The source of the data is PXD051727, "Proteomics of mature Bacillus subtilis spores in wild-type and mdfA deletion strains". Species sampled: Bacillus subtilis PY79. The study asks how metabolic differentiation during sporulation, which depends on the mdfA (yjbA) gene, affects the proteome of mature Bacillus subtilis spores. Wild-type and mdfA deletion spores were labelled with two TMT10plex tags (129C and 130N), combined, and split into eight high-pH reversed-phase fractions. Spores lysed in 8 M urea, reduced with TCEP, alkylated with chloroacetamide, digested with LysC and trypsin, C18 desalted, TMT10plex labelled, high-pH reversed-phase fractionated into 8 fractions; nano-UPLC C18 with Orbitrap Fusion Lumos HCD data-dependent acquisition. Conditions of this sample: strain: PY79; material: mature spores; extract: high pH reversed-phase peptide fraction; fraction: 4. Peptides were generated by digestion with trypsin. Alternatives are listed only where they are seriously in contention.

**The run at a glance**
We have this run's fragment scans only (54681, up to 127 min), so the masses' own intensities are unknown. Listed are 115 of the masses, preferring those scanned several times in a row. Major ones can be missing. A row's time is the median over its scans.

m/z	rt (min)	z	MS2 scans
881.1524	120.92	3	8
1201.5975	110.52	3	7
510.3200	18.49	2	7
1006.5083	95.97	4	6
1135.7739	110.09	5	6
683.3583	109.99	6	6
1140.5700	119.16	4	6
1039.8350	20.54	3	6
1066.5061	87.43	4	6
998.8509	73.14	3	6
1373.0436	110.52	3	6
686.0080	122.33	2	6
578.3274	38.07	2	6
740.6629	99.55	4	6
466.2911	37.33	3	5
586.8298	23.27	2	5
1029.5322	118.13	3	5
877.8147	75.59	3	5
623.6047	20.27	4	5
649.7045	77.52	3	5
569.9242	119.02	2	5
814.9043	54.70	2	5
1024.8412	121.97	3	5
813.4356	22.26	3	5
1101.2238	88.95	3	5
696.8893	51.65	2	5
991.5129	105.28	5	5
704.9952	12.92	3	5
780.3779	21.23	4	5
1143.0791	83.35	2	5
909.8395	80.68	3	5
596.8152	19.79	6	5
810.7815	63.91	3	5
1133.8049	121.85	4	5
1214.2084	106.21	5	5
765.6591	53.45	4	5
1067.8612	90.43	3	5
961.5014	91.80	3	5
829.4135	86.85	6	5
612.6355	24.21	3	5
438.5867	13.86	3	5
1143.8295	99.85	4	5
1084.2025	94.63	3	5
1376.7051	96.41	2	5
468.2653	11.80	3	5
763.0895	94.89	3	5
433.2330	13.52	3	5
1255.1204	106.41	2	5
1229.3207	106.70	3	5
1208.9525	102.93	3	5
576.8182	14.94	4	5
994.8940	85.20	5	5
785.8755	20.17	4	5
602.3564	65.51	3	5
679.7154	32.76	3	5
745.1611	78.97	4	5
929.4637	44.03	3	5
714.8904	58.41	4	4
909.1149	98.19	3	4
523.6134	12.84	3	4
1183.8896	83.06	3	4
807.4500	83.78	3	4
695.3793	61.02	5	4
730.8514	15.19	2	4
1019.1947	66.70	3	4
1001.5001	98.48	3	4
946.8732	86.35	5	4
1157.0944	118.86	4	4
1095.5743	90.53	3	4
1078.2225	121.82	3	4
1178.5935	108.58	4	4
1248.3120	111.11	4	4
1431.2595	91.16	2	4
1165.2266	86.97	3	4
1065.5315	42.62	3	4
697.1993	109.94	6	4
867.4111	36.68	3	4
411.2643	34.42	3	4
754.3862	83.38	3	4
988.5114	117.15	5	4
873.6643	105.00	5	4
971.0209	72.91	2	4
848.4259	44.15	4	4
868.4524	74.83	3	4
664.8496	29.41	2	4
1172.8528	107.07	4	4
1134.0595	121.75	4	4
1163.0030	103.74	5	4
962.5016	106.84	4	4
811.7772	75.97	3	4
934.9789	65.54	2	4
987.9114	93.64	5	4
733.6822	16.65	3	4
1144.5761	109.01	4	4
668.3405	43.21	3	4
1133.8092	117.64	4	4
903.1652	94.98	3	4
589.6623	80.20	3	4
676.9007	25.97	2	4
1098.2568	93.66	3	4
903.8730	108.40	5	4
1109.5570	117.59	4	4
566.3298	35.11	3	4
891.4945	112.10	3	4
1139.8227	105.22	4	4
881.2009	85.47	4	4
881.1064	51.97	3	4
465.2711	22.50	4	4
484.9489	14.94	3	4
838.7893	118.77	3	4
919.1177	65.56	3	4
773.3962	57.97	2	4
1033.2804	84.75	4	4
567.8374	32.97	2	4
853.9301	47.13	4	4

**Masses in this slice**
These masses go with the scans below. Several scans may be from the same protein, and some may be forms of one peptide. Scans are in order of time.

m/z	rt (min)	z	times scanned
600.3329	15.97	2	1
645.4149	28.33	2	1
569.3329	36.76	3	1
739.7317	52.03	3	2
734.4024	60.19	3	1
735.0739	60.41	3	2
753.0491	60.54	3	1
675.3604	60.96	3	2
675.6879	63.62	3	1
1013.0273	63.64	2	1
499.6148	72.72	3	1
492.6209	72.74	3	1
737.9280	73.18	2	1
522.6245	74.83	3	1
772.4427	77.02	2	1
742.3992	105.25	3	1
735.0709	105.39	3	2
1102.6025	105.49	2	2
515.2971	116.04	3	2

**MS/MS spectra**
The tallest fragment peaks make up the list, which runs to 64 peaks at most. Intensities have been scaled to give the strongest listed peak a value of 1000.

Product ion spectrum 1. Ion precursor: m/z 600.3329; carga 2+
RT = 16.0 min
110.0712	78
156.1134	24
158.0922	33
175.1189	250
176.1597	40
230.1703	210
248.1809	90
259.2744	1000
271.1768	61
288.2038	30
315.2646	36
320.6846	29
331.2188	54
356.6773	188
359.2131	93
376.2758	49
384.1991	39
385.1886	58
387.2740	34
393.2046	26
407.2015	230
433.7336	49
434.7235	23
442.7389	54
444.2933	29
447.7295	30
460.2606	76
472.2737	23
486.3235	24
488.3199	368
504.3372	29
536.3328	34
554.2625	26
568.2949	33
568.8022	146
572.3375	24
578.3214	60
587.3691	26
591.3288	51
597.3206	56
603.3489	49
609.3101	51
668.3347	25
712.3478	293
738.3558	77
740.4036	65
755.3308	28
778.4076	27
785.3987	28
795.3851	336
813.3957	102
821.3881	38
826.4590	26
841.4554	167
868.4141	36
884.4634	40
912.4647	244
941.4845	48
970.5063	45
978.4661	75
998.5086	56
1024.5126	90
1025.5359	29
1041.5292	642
Best hit: (tmt)-ETHDTVIR, 0.99
From: Ornithine aminotransferase (rocD, P38021)
Peak identities: 488.3199 is y4, 795.3851 is b5-H2O, 712.3478 is b4, 175.1189 is y1, 912.4647 is b6, 407.2015 is b5^2, 230.1703 is tag ion, 356.6773 is b4^2, 841.4554 is y7, 813.3957 is b5, 359.2131 is b1, 110.0712 is imm. H, 460.2606 is b2, 740.4036 is y6, 271.1768 is y2-NH3, 597.3206 is b3, 331.2188 is a1, 591.3288 is precursor-H2O^2, 603.3489 is y5, 884.4634 is a6, 387.2740 is y3, 158.0922 is y1-NH3, 447.7295 is b6-H2O^2, 288.2038 is y2, 785.3987 is a5

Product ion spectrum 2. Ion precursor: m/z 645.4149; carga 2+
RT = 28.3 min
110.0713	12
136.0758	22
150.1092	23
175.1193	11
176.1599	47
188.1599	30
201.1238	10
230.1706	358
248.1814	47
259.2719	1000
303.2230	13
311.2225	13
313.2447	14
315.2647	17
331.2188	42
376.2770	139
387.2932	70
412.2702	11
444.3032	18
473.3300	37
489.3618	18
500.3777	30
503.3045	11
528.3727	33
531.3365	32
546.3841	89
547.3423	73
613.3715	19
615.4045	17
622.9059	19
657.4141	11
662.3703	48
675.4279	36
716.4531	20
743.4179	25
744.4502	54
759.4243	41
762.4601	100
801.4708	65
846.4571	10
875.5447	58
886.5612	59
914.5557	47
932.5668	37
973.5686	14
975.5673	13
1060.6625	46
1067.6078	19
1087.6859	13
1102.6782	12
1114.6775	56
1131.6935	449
Best hit: none found

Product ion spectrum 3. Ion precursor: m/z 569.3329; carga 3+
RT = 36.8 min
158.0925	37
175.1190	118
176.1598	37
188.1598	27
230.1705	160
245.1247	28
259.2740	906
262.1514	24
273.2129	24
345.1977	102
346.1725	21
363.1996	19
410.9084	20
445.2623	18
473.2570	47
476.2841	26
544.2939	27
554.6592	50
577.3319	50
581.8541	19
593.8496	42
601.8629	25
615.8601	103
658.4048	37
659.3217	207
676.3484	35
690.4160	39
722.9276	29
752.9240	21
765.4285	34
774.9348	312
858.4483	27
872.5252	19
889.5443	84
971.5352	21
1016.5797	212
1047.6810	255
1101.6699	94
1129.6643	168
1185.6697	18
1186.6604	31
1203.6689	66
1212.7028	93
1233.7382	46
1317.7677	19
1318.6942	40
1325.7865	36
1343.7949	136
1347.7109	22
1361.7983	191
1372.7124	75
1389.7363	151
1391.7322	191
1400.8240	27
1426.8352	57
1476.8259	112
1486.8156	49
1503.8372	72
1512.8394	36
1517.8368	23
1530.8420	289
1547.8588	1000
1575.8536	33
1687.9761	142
Best hit: (tmt)-DQADK(tmt)ITLTSR, 0.99
From: Ornithine aminotransferase (rocD, P38021)
Peak identities: 1047.6810 is y7, 1016.5797 is b5, 659.3217 is b4, 1361.7983 is y10, 1129.6643 is b6, 230.1705 is tag ion, 1343.7949 is b8, 175.1190 is y1, 615.8601 is b7^2, 345.1977 is b1, 1101.6699 is a6, 1212.7028 is b7-H2O, 1426.8352 is b9-H2O, 577.3319 is y5, 473.2570 is b2, 1233.7382 is y9, 690.4160 is y6, 158.0925 is y1-NH3, 1325.7865 is b8-H2O, 722.9276 is b9^2, 245.1247 is y2-NH3, 544.2939 is b3, 476.2841 is y4, 262.1514 is y2, 346.1725 is y3-NH3, 581.8541 is y8^2, 363.1996 is y3, 445.2623 is a2

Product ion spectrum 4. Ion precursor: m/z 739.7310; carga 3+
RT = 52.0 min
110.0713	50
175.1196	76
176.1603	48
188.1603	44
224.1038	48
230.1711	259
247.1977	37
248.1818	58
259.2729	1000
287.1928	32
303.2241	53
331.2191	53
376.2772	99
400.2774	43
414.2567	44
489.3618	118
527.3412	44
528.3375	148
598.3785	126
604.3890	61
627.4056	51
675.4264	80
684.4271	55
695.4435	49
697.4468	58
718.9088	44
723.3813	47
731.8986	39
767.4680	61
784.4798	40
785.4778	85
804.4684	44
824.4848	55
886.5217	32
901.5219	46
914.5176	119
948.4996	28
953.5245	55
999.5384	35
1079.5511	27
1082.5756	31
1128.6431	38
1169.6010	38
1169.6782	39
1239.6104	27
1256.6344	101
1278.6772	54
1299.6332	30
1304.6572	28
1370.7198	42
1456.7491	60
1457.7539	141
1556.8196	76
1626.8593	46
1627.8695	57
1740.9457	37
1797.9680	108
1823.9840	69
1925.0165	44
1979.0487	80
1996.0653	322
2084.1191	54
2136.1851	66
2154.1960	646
Best hit: (tmt)-TM(ox)LAVSLSSEEEYK(tmt)R, 0.90
From: Ornithine aminotransferase (rocD, P38021)
Peak identities: 230.1711 is tag ion, 598.3785 is b4-CH4SO, 1256.6344 is y8, 175.1196 is y1, 1456.7491 is y10, 697.4468 is b5-CH4SO, 1627.8695 is y12 13C, 953.5245 is y5, 824.4848 is y4, 331.2191 is b1, 303.2241 is a1, 695.4435 is y3, 1626.8593 is y12, 414.2567 is b2-CH4SO, 527.3412 is b3-CH4SO, 784.4798 is b6-CH4SO, 1169.6010 is y7, 1082.5756 is y6, 1239.6104 is y8-NH3

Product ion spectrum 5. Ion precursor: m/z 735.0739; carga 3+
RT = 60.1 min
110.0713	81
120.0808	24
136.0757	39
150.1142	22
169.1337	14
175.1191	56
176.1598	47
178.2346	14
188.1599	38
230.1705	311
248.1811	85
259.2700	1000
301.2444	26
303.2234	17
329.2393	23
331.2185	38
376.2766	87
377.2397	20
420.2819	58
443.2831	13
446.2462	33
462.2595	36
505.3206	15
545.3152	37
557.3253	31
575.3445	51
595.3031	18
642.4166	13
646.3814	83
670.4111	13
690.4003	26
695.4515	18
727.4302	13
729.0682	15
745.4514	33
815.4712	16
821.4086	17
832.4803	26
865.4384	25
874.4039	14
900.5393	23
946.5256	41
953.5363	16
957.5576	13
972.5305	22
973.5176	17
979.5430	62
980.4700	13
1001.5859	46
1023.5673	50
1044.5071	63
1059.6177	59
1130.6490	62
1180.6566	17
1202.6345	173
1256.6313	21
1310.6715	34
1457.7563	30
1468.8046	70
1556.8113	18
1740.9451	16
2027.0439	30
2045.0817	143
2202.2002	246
Best hit: (tmt)-TMLAVSLSSEEEYK(tmt)R isolated at M+2, 0.90
From: Ornithine aminotransferase (rocD, P38021)
Peak identities: 230.1705 is tag ion, 646.3814 is b4, 175.1191 is y1, 575.3445 is b3, 136.0757 is imm. Y, 331.2185 is b1, 462.2595 is b2, 745.4514 is b5, 557.3253 is b3-H2O, 832.4803 is b6, 1256.6313 is y8, 695.4515 is y3, 303.2234 is a1, 953.5363 is y5, 727.4302 is b5-H2O

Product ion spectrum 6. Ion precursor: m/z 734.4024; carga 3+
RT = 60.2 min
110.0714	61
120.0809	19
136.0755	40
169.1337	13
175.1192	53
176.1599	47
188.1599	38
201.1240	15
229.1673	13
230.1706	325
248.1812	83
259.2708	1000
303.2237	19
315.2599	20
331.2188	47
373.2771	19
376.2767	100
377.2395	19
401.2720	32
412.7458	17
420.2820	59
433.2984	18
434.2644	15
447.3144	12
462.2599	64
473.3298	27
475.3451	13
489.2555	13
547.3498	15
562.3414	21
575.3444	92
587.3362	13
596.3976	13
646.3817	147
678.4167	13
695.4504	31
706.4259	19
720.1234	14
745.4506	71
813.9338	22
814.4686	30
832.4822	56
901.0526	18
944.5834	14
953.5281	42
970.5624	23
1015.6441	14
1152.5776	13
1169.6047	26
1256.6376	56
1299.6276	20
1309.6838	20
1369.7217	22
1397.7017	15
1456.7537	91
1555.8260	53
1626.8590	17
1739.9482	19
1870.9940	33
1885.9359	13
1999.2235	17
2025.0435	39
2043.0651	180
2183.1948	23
Compared with scan 4, this peptide measures about 15.99 Da lighter. Recurring here: scan 4's b1, y1, y5, y7, y8, y10 and y12.
Best hit: (tmt)-TMLAVSLSSEEEYK(tmt)R, 0.99
From: Ornithine aminotransferase (rocD, P38021)
Peak identities: 230.1706 is tag ion, 646.3817 is b4, 575.3444 is b3, 1456.7537 is y10, 745.4506 is b5, 462.2599 is b2, 832.4822 is b6, 1256.6376 is y8, 175.1192 is y1, 1555.8260 is y11, 331.2188 is b1, 953.5281 is y5, 136.0755 is imm. Y, 1870.9940 is y14, 814.4686 is b6-H2O, 1169.6047 is y7, 1369.7217 is y9, 813.9338 is y12^2, 303.2237 is a1, 1739.9482 is y13, 412.7458 is y4^2, 1626.8590 is y12, 547.3498 is a3, 434.2644 is a2, 678.4167 is y3-NH3, 1152.5776 is y7-NH3

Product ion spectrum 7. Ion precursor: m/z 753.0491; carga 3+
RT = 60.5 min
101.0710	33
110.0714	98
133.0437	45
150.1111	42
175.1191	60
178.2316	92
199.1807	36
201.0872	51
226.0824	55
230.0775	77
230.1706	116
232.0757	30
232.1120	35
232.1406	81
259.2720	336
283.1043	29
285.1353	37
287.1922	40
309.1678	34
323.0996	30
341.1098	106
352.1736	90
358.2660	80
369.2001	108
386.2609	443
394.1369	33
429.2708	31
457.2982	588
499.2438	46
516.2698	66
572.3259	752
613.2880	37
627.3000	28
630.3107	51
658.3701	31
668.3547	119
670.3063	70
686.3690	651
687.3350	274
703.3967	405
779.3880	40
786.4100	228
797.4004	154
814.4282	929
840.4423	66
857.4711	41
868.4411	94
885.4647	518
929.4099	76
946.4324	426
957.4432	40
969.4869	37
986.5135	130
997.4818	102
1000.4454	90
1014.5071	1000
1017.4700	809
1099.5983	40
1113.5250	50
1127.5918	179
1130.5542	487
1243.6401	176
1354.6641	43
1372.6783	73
Best hit: (tmt)-GVADNQAEIIAC(cam)VGNFHGR, 0.99
From: Ornithine aminotransferase (rocD, P38021)
Peak identities: 1014.5071 is b8, 814.4282 is b6, 1017.4700 is y9, 572.3259 is b4, 686.3690 is b5, 457.2982 is b3, 885.4647 is b7, 1130.5542 is y10, 386.2609 is b2, 946.4324 is y8, 687.3350 is y6, 1127.5918 is b9, 1243.6401 is y11, 797.4004 is b6-NH3, 986.5135 is a8, 668.3547 is b5-H2O, 230.1706 is tag ion, 369.2001 is y3, 997.4818 is b8-NH3, 110.0714 is imm. H, 868.4411 is b7-NH3, 352.1736 is y3-NH3, 1000.4454 is y9-NH3, 232.1406 is y2, 358.2660 is a2, 230.0775 is int(DN), 929.4099 is y8-NH3, 1372.6783 is y12, 670.3063 is y6-NH3, 516.2698 is y4, 175.1191 is y1, 201.0872 is int(AE), 630.3107 is y5, 1113.5250 is y10-NH3, 499.2438 is y4-NH3, 133.0437 is imm. C(cam), 1354.6641 is y12-H2O, 857.4711 is a7, 287.1922 is b1, 1099.5983 is a9, 613.2880 is y5-NH3, 285.1353 is int(FH), 101.0710 is imm. Q, 658.3701 is a5, 232.0757 is int(AC(cam))

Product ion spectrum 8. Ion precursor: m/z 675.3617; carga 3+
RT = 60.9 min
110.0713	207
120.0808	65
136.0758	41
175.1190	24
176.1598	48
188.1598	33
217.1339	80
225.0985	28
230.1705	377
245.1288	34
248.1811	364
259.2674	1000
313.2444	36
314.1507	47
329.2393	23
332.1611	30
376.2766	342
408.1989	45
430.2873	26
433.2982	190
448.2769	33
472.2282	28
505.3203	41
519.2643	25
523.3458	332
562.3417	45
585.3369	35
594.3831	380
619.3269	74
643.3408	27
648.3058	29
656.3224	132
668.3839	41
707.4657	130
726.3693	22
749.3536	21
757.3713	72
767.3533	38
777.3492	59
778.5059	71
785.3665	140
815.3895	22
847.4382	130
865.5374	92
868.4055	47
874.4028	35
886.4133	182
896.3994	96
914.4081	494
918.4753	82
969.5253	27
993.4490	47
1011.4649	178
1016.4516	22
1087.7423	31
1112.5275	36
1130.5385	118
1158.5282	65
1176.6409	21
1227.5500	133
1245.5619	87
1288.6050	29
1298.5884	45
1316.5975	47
Best hit: (tmt)-HSSDEEPFSALAFK(tmt) isolated at M+1, 0.90
From: Elongation factor G (fusA, P80868)
Peak identities: 914.4081 is b6, 594.3831 is y3, 230.1705 is tag ion, 376.2766 is y1, 523.3458 is y2, 110.0713 is imm. H, 886.4133 is a6, 1011.4649 is b7, 785.3665 is b5, 1227.5500 is b9-H2O, 656.3224 is b4, 707.4657 is y4, 1130.5385 is a8, 896.3994 is b6-H2O, 865.5374 is y6, 1245.5619 is b9, 217.1339 is int(PF-CO), 757.3713 is a5, 778.5059 is y5, 1158.5282 is b8, 120.0808 is imm. F, 1316.5975 is b10, 993.4490 is b7-H2O, 314.1507 is int(PFS-H2O), 1298.5884 is b10-H2O, 767.3533 is b5-H2O, 245.1288 is int(PF), 332.1611 is int(PFS), 1288.6050 is a10, 815.3895 is b13-H2O^2

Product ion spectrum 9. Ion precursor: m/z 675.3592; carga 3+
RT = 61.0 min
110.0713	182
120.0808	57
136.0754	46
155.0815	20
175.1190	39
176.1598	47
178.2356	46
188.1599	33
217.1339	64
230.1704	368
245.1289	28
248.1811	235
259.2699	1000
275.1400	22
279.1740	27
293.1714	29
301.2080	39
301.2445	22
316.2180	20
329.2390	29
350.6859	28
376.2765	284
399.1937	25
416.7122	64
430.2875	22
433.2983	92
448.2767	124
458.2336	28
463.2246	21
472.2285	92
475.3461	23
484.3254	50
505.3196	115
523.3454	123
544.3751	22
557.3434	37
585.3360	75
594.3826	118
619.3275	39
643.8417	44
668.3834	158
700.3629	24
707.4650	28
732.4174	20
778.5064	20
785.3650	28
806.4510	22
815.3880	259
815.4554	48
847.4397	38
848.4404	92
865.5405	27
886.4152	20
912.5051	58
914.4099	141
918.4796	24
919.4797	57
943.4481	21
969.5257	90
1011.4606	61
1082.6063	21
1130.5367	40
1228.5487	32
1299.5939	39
Best hit: (tmt)-AFHNDQLGPFYEK(tmt), 0.95
From: Ornithine aminotransferase (rocD, P38021)
Peak identities: 230.1704 is tag ion, 376.2765 is y1, 110.0713 is imm. H, 668.3834 is y3, 448.2767 is b2, 505.3196 is y2, 969.5257 is y6, 585.3360 is b3, 912.5051 is y5, 120.0808 is imm. F, 815.4554 is y4, 136.0754 is imm. Y, 301.2080 is b1, 557.3434 is a3, 293.1714 is b3^2, 399.1937 is b5-NH3^2, 463.2246 is b6-NH3^2, 1082.6063 is y7
Likely also present: (tmt)-HSSDEEPFSALAFK(tmt) [z=3] - 523.3454 is y2, 594.3826 is y3, 707.4650 is y4, 778.5064 is y5, 785.3650 is b5, 865.5405 is y6, 914.4099 is b6, 1011.4606 is b7

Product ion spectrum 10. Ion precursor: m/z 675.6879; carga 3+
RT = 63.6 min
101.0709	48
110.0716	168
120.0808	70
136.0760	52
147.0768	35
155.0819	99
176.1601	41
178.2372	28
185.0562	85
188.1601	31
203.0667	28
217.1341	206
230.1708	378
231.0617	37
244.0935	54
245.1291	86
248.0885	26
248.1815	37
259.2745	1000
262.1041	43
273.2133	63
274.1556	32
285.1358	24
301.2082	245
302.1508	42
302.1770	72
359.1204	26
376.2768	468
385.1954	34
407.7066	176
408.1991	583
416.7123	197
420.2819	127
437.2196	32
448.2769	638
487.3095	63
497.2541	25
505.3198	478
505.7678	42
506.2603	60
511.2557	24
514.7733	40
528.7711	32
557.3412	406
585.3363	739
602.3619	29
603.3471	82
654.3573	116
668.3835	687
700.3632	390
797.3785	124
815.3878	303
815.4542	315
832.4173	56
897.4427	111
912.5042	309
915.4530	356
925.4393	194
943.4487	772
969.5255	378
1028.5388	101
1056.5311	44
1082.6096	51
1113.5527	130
Against scan 9, this peptide measures about 0.99 Da heavier. Recurring here: that scan's b3, y1, y2, y3, y4, y5, y6 and y7.
Best hit: (tmt)-AFHN(deam)DQLGPFYEK(tmt), 0.99
From: Ornithine aminotransferase (rocD, P38021)
Peak identities: 943.4487 is b6, 585.3363 is b3, 668.3835 is y3, 448.2769 is b2, 408.1991 is b5^2, 505.3198 is y2, 376.2768 is y1, 557.3412 is a3, 700.3632 is b4, 230.1708 is tag ion, 969.5255 is y6, 915.4530 is a6, 815.4542 is y4, 912.5042 is y5, 815.3878 is b5, 301.2082 is b1, 217.1341 is int(PF-CO), 925.4393 is b6-H2O, 110.0716 is imm. H, 1113.5527 is b8, 420.2819 is a2, 797.3785 is b5-H2O, 1028.5388 is a7, 155.0819 is int(GP), 245.1291 is int(PF), 120.0808 is imm. F, 487.3095 is y2-H2O, 273.2133 is a1, 244.0935 is int(DQ), 136.0760 is imm. Y, 1082.6096 is y7, 101.0709 is imm. Q, 1056.5311 is b7, 302.1508 is int(GPF), 231.0617 is int(N(deam)D), 528.7711 is b7^2, 203.0667 is int(N(deam)D-CO), 359.1204 is int(N(deam)DQ), 285.1358 is int(FH)

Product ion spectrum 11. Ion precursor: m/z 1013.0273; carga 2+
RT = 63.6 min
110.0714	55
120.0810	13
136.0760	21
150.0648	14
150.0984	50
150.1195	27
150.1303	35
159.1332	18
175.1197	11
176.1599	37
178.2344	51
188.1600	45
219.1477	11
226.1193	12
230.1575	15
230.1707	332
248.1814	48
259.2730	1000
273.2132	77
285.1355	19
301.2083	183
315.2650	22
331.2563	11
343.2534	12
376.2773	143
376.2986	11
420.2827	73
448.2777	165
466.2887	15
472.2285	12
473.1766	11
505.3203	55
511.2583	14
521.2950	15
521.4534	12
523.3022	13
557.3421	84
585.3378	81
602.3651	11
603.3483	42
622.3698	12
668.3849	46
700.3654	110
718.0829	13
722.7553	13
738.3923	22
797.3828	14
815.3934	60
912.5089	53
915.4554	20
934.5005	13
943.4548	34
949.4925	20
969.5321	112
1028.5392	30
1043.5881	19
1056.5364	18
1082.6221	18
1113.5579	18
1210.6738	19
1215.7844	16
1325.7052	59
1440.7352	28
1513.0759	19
Same neutral mass as scan 10, in a different charge state and at about the same time. Recurring here: scan 10's b7, b8, y1, y2, y3, y5, y6 and y7.
Best hit: (tmt)-AFHN(deam)DQLGPFYEK(tmt), 0.99
From: Ornithine aminotransferase (rocD, P38021)
Peak identities: 230.1707 is tag ion, 301.2083 is b1, 448.2777 is b2, 376.2773 is y1, 969.5321 is y6, 700.3654 is b4, 557.3421 is a3, 585.3378 is b3, 273.2132 is a1, 420.2827 is a2, 815.3934 is b5, 1325.7052 is y9, 110.0714 is imm. H, 505.3203 is y2, 912.5089 is y5, 668.3849 is y3, 943.4548 is b6, 1028.5392 is a7, 1440.7352 is y10, 136.0760 is imm. Y, 915.4554 is a6, 285.1355 is int(FH), 1210.6738 is y8, 1056.5364 is b7, 1082.6221 is y7, 1113.5579 is b8, 797.3828 is b5-H2O, 120.0810 is imm. F, 472.2285 is b6^2

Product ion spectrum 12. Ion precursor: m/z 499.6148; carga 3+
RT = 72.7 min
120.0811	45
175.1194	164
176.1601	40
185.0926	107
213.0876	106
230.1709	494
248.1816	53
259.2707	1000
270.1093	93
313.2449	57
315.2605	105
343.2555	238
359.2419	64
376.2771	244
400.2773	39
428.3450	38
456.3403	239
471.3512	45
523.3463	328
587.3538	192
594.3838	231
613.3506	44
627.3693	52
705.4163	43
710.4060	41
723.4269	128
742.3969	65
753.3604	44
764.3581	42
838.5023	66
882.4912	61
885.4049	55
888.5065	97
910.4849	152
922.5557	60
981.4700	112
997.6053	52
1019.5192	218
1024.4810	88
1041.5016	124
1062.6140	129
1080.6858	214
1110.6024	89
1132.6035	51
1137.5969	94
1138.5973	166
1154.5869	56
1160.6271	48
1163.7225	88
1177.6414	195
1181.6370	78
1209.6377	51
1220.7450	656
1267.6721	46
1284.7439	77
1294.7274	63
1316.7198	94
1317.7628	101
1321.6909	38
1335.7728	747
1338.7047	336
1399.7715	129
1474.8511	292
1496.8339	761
Best hit: (tmt)-LIPYGDVEALR + a sodium ion in place of a proton (+21.982 Da) (site open), 0.90
From: Ornithine aminotransferase (rocD, P38021)
Peak identities: 1496.8339 is precursor, 230.1709 is tag ion, 456.3403 is b2, 343.2555 is b1, 587.3538 is y5, 1138.5973 is b8, 175.1194 is y1, 910.4849 is b6, 1041.5016 is y9, 315.2605 is a1, 1110.6024 is a8, 1024.4810 is y9-NH3, 1181.6370 is a9, 359.2419 is y3, 882.4912 is a6, 1154.5869 is y10, 1209.6377 is b9, 764.3581 is y7-NH3, 428.3450 is a2

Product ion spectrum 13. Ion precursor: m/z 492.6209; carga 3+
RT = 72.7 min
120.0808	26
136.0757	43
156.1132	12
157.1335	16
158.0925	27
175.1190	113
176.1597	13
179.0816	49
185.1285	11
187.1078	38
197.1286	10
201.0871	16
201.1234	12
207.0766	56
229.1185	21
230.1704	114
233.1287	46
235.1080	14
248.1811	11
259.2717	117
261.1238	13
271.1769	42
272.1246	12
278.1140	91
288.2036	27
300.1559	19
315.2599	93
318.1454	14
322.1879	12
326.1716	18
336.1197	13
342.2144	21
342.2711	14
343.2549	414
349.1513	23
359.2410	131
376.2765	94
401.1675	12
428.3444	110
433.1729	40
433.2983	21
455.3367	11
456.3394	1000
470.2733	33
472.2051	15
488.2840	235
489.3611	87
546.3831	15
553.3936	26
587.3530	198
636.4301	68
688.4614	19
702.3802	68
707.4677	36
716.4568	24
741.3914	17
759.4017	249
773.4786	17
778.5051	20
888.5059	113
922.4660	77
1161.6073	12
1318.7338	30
Best hit: (tmt)-LIPYGDVEALR isolated at M+1, 0.99
From: Ornithine aminotransferase (rocD, P38021)
Peak identities: 456.3394 is b2, 343.2549 is b1, 759.4017 is y7, 488.2840 is y4, 587.3530 is y5, 359.2410 is y3, 230.1704 is tag ion, 175.1190 is y1, 888.5059 is b6, 428.3444 is a2, 315.2599 is a1, 922.4660 is y8, 702.3802 is y6, 233.1287 is int(PY-CO), 136.0757 is imm. Y, 271.1769 is y2-NH3, 433.1729 is int(PYGD), 470.2733 is y4-H2O, 158.0925 is y1-NH3, 288.2036 is y2, 553.3936 is b3, 716.4568 is b4, 229.1185 is int(VE), 342.2144 is y3-NH3, 300.1559 is int(VEA), 688.4614 is a4, 741.3914 is y7-H2O, 773.4786 is b5, 201.0871 is int(EA), 157.1335 is int(AL-CO), 318.1454 is int(PYG), 336.1197 is int(YGD), 261.1238 is int(PY), 401.1675 is int(GDVE), 201.1234 is int(VE-CO), 272.1246 is int(GDV), 185.1285 is int(AL)

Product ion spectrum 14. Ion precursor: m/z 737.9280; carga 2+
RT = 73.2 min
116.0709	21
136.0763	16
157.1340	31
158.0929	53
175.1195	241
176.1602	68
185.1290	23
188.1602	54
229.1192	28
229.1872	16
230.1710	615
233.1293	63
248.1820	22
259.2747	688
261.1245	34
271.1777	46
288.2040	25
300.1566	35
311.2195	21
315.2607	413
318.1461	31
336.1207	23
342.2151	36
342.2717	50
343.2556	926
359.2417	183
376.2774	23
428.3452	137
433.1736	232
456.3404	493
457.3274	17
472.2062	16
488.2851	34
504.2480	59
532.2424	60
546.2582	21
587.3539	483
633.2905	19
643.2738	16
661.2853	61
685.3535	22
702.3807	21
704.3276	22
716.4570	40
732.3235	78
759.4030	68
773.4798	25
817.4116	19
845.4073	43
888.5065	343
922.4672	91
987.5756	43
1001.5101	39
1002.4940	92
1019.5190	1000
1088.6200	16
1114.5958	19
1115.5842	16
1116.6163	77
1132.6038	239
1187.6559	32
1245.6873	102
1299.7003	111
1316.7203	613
Against scan 12, the neutral mass is about 21.98 Da lighter. Shared peaks include that scan's b1, b2, y1, y3 and y5. Shifted by that mass: scan 12's b6 to 888.5065, b8 to 1116.6163, b9 to 1187.6559, y9 to 1019.5190, y10 to 1132.6038.
Best hit: (tmt)-LIPYGDVEALR, 0.99
From: Ornithine aminotransferase (rocD, P38021)
Peak identities: 1019.5190 is y9, 343.2556 is b1, 230.1710 is tag ion, 456.3404 is b2, 587.3539 is y5, 315.2607 is a1, 888.5065 is b6, 175.1195 is y1, 1132.6038 is y10, 433.1736 is int(PYGD), 359.2417 is y3, 428.3452 is a2, 1002.4940 is y9-NH3, 922.4672 is y8, 1116.6163 is b8, 759.4030 is y7, 233.1293 is int(PY-CO), 661.2853 is int(PYGDVE), 532.2424 is int(PYGDV), 158.0929 is y1-NH3, 271.1777 is y2-NH3, 987.5756 is b7, 716.4570 is b4, 1001.5101 is y9-H2O, 342.2151 is y3-NH3, 300.1566 is int(VEA), 488.2851 is y4, 261.1245 is int(PY), 1187.6559 is b9, 157.1340 is int(AL-CO), 318.1461 is int(PYG), 229.1192 is int(VE), 288.2040 is y2, 773.4798 is b5, 185.1290 is int(AL), 336.1207 is int(YGD), 685.3535 is y6-NH3, 702.3807 is y6, 1114.5958 is y10-H2O, 1115.5842 is y10-NH3, 136.0763 is imm. Y, 1088.6200 is a8

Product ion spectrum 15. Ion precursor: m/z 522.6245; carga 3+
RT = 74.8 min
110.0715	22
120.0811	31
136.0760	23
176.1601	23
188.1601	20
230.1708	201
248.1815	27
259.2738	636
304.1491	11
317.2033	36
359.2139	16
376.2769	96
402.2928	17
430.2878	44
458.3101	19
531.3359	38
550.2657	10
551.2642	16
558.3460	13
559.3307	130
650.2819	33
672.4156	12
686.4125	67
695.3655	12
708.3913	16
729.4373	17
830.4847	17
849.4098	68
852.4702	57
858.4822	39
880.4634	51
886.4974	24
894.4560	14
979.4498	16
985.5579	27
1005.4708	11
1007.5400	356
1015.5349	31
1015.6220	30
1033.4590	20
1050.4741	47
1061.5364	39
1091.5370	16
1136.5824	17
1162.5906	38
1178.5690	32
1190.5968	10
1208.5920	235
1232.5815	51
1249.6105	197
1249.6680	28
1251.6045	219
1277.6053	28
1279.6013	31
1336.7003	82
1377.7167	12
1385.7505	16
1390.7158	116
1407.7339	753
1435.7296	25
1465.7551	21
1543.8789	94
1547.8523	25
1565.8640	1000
Best hit: (tmt)-SLELGEYFK(tmt) with a sodium ion in place of a proton (+21.982 Da) (unlocalised), 0.90
From: Ornithine aminotransferase (rocD, P38021)
Peak identities: 1565.8640 is precursor, 1007.5400 is y6, 230.1708 is tag ion, 559.3307 is b3, 376.2769 is y1, 686.4125 is y3, 852.4702 is a6, 880.4634 is b6, 430.2878 is b2, 531.3359 is a3, 317.2033 is b1, 120.0811 is imm. F, 1249.6680 is y8, 136.0760 is imm. Y, 729.4373 is b5, 402.2928 is a2, 1136.5824 is y7, 894.4560 is y5, 672.4156 is b4, 1190.5968 is b8

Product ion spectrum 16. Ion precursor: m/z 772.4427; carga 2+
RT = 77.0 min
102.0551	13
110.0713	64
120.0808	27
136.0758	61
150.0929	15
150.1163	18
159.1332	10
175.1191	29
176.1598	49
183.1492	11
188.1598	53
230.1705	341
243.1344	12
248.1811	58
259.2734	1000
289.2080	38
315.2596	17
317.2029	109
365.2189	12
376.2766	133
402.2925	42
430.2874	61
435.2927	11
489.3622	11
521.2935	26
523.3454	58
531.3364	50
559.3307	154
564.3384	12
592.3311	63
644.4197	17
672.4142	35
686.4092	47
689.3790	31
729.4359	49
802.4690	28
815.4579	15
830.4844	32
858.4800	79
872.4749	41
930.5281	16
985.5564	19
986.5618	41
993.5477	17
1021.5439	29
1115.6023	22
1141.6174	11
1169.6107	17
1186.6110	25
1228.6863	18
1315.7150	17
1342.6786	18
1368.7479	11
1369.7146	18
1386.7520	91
Relative to scan 15, the neutral mass is about 21.98 Da lighter. Recurring here: scan 15's b1, b2, b3, b4, b5, y1 and y3. Shifted by that mass: that scan's b6 to 858.4800, y5 to 872.4749, y6 to 985.5564.
Best hit: (tmt)-SLELGEYFK(tmt), 0.99
From: Ornithine aminotransferase (rocD, P38021)
Peak identities: 230.1705 is tag ion, 559.3307 is b3, 376.2766 is y1, 317.2029 is b1, 858.4800 is b6, 430.2874 is b2, 136.0758 is imm. Y, 523.3454 is y2, 531.3364 is a3, 729.4359 is b5, 686.4092 is y3, 402.2925 is a2, 872.4749 is y5, 289.2080 is a1, 672.4142 is b4, 830.4844 is a6, 1021.5439 is b7, 120.0808 is imm. F, 985.5564 is y6, 644.4197 is a4, 993.5477 is a7, 815.4579 is y4, 102.0551 is imm. E

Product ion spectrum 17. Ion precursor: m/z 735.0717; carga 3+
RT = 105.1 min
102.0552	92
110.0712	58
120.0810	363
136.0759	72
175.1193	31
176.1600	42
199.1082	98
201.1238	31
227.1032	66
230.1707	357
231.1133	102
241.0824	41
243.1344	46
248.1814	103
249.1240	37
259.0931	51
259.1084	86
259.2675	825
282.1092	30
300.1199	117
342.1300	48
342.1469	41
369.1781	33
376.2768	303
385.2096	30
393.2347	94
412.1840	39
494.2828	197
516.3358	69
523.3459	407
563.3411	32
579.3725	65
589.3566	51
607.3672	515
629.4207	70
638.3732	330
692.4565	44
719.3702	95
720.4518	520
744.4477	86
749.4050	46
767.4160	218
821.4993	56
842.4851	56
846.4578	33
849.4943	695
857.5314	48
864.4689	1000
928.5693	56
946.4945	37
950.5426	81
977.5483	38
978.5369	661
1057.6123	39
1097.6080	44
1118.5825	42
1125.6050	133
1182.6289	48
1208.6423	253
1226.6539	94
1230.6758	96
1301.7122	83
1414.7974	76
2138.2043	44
Best hit: (tmt)-YTIIEEFTLPEDFK(tmt), 0.99
From: Putative ribosomal RNA large subunit methyltransferase YwbD (ywbD, P39587)
Peak identities: 864.4689 is y5, 849.4943 is b5, 978.5369 is b6, 720.4518 is b4, 607.3672 is b3, 523.3459 is y2, 120.0810 is imm. F, 230.1707 is tag ion, 638.3732 is y3, 376.2768 is y1, 1208.6423 is b8-H2O, 767.4160 is y4, 494.2828 is b2, 1125.6050 is b7, 231.1133 is int(FT-H2O), 199.1082 is int(PE-CO), 393.2347 is b1, 1226.6539 is b8, 102.0552 is imm. E, 950.5426 is a6, 136.0759 is imm. Y, 227.1032 is int(PE), 579.3725 is a3, 821.4993 is a5, 589.3566 is b3-H2O, 259.0931 is int(EE), 342.1300 is int(PED), 749.4050 is y4-H2O, 243.1344 is int(IE), 1097.6080 is a7, 692.4565 is a4, 241.0824 is int(EE-H2O), 977.5483 is y6, 249.1240 is int(FT), 846.4578 is y5-H2O

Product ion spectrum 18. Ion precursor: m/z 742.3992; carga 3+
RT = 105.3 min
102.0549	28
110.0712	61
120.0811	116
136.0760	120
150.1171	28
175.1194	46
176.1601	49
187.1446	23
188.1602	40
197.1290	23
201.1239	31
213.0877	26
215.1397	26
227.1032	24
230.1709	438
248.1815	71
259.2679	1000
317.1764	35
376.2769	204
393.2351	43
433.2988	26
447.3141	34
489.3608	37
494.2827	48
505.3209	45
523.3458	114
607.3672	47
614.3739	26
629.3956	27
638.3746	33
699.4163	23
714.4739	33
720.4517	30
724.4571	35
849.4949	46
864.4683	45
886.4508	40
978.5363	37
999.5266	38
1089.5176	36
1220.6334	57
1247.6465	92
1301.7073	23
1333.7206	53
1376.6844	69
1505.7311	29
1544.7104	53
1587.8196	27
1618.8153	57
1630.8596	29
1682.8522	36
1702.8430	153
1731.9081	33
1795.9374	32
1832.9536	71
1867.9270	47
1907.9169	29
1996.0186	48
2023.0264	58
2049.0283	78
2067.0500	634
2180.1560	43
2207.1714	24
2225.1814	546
Relative to scan 17, this peptide measures about 21.98 Da heavier. The peaks in common include scan 17's b2, b3, b4, b5, b6, y1, y2 and y3. Moved by the same mass: scan 17's y5 to 886.4508, y6 to 999.5266.
Best hit: (tmt)-YTIIEEFTLPEDFK(tmt) with a sodium ion in place of a proton (+21.982 Da); the site is not settled, 0.90
From: Putative ribosomal RNA large subunit methyltransferase YwbD (ywbD, P39587)
Peak identities: 2225.1814 is precursor, 230.1709 is tag ion, 376.2769 is y1, 1702.8430 is b12, 136.0760 is imm. Y, 120.0811 is imm. F, 523.3458 is y2, 1247.6465 is y8, 1832.9536 is y13, 1376.6844 is y9, 1618.8153 is y11, 494.2827 is b2, 607.3672 is b3, 849.4949 is b5, 393.2351 is b1, 886.4508 is y5, 999.5266 is y6, 978.5363 is b6, 638.3746 is y3, 1731.9081 is y12, 720.4517 is b4, 1505.7311 is y10, 102.0549 is imm. E, 1587.8196 is b11

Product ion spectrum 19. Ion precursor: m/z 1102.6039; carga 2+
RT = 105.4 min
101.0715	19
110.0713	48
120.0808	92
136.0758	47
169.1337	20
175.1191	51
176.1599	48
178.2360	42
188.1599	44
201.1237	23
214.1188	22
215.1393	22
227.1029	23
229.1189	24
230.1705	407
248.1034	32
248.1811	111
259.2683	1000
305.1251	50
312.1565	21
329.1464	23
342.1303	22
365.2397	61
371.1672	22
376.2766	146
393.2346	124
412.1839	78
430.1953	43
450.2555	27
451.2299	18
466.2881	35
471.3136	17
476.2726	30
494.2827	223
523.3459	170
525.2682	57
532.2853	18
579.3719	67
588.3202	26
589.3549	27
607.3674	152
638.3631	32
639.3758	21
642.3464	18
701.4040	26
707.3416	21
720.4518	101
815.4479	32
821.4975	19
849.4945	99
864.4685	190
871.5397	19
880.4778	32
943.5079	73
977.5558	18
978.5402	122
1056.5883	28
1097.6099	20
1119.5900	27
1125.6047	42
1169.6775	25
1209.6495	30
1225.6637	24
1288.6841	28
Best hit: (tmt)-YTIIEEFTLPEDFK(tmt) isolated at M+1, 0.99
From: Putative ribosomal RNA large subunit methyltransferase YwbD (ywbD, P39587)
Peak identities: 230.1705 is tag ion, 494.2827 is b2, 864.4685 is y5, 523.3459 is y2, 607.3674 is b3, 376.2766 is y1, 393.2346 is b1, 978.5402 is b6, 720.4518 is b4, 849.4945 is b5, 120.0808 is imm. F, 579.3719 is a3, 365.2397 is a1, 136.0758 is imm. Y, 1125.6047 is b7, 466.2881 is a2, 476.2726 is b2-H2O, 589.3549 is b3-H2O, 1225.6637 is y8, 342.1303 is int(PED), 1097.6099 is a7, 821.4975 is a5, 977.5558 is y6

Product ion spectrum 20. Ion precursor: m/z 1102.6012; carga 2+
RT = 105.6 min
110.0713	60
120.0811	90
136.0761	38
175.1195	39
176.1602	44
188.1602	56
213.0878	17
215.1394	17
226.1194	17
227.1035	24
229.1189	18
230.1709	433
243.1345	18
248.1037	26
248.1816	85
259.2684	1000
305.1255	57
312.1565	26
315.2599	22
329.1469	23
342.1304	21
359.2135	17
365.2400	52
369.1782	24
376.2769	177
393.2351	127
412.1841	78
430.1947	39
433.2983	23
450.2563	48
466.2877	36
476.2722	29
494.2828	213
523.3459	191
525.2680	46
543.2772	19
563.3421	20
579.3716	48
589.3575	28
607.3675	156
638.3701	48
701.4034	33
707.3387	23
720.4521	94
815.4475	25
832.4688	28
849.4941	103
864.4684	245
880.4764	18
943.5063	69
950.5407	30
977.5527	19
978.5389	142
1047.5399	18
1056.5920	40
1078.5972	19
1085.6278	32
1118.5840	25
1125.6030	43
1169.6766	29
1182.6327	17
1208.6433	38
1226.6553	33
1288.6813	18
Best hit: (tmt)-YTIIEEFTLPEDFK(tmt) isolated at M+1, 0.99
From: Putative ribosomal RNA large subunit methyltransferase YwbD (ywbD, P39587)
Peak identities: 230.1709 is tag ion, 864.4684 is y5, 494.2828 is b2, 523.3459 is y2, 376.2769 is y1, 607.3675 is b3, 978.5389 is b6, 393.2351 is b1, 849.4941 is b5, 720.4521 is b4, 120.0811 is imm. F, 365.2400 is a1, 579.3716 is a3, 638.3701 is y3, 1125.6030 is b7, 136.0761 is imm. Y, 1208.6433 is b8-H2O, 466.2877 is a2, 1226.6553 is b8, 950.5407 is a6, 476.2722 is b2-H2O, 589.3575 is b3-H2O, 227.1035 is int(PE), 342.1304 is int(PED), 977.5527 is y6, 1078.5972 is y7, 243.1345 is int(IE), 215.1394 is int(TI)

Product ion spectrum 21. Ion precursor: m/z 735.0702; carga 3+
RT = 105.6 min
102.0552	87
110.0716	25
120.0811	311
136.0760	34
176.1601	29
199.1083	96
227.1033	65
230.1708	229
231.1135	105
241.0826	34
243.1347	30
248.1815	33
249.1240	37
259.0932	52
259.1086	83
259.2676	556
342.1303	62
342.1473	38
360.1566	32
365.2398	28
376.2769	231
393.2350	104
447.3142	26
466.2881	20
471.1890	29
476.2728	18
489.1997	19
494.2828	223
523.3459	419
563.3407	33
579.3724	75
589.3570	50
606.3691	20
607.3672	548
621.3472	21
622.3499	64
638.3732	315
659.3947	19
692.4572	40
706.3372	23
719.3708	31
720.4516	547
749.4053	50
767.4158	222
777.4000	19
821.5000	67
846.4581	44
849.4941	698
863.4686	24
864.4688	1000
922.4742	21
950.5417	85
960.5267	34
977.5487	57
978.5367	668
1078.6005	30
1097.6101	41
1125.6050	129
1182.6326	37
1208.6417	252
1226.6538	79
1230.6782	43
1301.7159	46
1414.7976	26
Same precursor as scan 17. The peaks in common include that scan's b7, b8, y1, y2, y3, y4, y5 and y6.
Best hit: (tmt)-YTIIEEFTLPEDFK(tmt), 0.99
From: Putative ribosomal RNA large subunit methyltransferase YwbD (ywbD, P39587)
Peak identities: 864.4688 is y5, 849.4941 is b5, 978.5367 is b6, 607.3672 is b3, 720.4516 is b4, 523.3459 is y2, 638.3732 is y3, 120.0811 is imm. F, 1208.6417 is b8-H2O, 376.2769 is y1, 230.1708 is tag ion, 494.2828 is b2, 767.4158 is y4, 1125.6050 is b7, 231.1135 is int(FT-H2O), 393.2350 is b1, 199.1083 is int(PE-CO), 102.0552 is imm. E, 950.5417 is a6, 1226.6538 is b8, 579.3724 is a3, 821.5000 is a5, 227.1033 is int(PE), 342.1303 is int(PED), 977.5487 is y6, 259.0932 is int(EE), 749.4053 is y4-H2O, 589.3570 is b3-H2O, 846.4581 is y5-H2O, 1097.6101 is a7, 692.4572 is a4, 249.1240 is int(FT), 136.0760 is imm. Y, 241.0826 is int(EE-H2O), 960.5267 is b6-H2O, 243.1347 is int(IE), 1078.6005 is y7, 365.2398 is a1, 621.3472 is y3-NH3, 466.2881 is a2, 489.1997 is int(PEDF), 476.2728 is b2-H2O

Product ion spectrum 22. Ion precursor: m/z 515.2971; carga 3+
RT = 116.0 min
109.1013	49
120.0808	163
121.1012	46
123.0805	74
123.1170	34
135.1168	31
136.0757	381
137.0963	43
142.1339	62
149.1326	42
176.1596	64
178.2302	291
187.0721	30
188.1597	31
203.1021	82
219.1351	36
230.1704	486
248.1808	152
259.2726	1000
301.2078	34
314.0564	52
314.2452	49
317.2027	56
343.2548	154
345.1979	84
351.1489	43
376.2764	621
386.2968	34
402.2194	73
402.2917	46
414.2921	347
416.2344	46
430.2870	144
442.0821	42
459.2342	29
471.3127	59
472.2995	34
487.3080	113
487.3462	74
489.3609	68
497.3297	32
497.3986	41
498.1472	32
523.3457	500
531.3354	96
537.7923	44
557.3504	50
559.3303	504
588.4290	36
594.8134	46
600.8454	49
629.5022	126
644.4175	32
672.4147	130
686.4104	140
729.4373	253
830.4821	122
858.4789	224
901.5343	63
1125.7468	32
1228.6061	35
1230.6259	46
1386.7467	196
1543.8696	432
Same neutral mass as scan 16, at another charge, but 39 min later. Recurring here: scan 16's b2, b3, b4, b5, b6, y1, y2 and y3.
Best hit: (tmt)-SLELGEYFK(tmt), 0.99
From: Ornithine aminotransferase (rocD, P38021)
Peak identities: 376.2764 is y1, 559.3303 is b3, 523.3457 is y2, 230.1704 is tag ion, 136.0757 is imm. Y, 729.4373 is b5, 858.4789 is b6, 120.0808 is imm. F, 430.2870 is b2, 686.4104 is y3, 672.4147 is b4, 830.4821 is a6, 531.3354 is a3, 317.2027 is b1, 402.2917 is a2, 644.4175 is a4

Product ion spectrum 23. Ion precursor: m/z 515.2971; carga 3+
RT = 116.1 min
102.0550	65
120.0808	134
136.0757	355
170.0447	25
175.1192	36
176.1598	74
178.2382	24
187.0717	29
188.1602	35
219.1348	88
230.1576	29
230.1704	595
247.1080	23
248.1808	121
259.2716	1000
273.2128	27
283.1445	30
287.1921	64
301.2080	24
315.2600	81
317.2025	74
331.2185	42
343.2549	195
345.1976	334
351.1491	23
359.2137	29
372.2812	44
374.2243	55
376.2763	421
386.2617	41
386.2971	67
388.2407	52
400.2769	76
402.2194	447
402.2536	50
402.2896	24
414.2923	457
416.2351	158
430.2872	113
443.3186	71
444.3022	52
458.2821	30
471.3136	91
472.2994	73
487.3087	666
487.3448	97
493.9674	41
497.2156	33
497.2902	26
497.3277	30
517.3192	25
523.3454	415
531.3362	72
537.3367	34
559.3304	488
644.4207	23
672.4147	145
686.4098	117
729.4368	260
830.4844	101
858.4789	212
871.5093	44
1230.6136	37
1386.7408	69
Same precursor as scan 22 and at about the same time. Recurring here: that scan's b2, b3, b4, b5, b6, y1, y2 and y3.
Best hit: (tmt)-SLELGEYFK(tmt), 0.99
From: Ornithine aminotransferase (rocD, P38021)
Peak identities: 230.1704 is tag ion, 559.3304 is b3, 376.2763 is y1, 523.3454 is y2, 136.0757 is imm. Y, 729.4368 is b5, 858.4789 is b6, 672.4147 is b4, 120.0808 is imm. F, 686.4098 is y3, 430.2872 is b2, 830.4844 is a6, 317.2025 is b1, 531.3362 is a3, 102.0550 is imm. E, 402.2896 is a2, 644.4207 is a4

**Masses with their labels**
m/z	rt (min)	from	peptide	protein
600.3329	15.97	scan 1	(tmt)-ETHDTVIR	rocD
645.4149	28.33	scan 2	unlabelled	-
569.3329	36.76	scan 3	(tmt)-DQADK(tmt)ITLTSR	rocD
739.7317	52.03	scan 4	(tmt)-TM(ox)LAVSLSSEEEYK(tmt)R	rocD
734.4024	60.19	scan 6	(tmt)-TMLAVSLSSEEEYK(tmt)R	rocD
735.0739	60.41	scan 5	(tmt)-TMLAVSLSSEEEYK(tmt)R isolated at M+2	rocD
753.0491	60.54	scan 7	(tmt)-GVADNQAEIIAC(cam)VGNFHGR	rocD
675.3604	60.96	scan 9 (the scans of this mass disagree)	(tmt)-AFHNDQLGPFYEK(tmt)	rocD
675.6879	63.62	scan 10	(tmt)-AFHN(deam)DQLGPFYEK(tmt)	rocD
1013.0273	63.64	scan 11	(tmt)-AFHN(deam)DQLGPFYEK(tmt)	rocD
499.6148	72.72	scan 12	(tmt)-LIPYGDVEALR with a sodium ion in place of a proton (+21.982 Da) (unlocalised)	rocD
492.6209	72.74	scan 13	(tmt)-LIPYGDVEALR isolated at M+1	rocD
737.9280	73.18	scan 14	(tmt)-LIPYGDVEALR	rocD
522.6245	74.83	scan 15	(tmt)-SLELGEYFK(tmt), carrying a sodium ion in place of a proton (+21.982 Da) at an undetermined site	rocD
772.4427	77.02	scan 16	(tmt)-SLELGEYFK(tmt)	rocD
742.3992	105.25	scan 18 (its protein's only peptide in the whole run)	(tmt)-YTIIEEFTLPEDFK(tmt) plus a sodium ion in place of a proton (+21.982 Da), site not determined	ywbD (rests on one peptide)
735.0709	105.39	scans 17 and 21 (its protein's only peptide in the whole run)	(tmt)-YTIIEEFTLPEDFK(tmt)	ywbD (rests on one peptide)
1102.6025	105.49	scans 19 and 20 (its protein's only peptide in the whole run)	(tmt)-YTIIEEFTLPEDFK(tmt) isolated at M+1	ywbD (rests on one peptide)
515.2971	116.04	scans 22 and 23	(tmt)-SLELGEYFK(tmt)	rocD

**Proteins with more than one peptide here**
- Scans 1, 3, 4, 5, 6, 7, 9, 10, 11, 12, 13, 14, 15, 16, 22 and 23: 7 peptides of Ornithine aminotransferase (rocD, P38021). These scans cover residues 70-93, 129-162, 173-183, 315-323 and 368-375 of its 401 residues.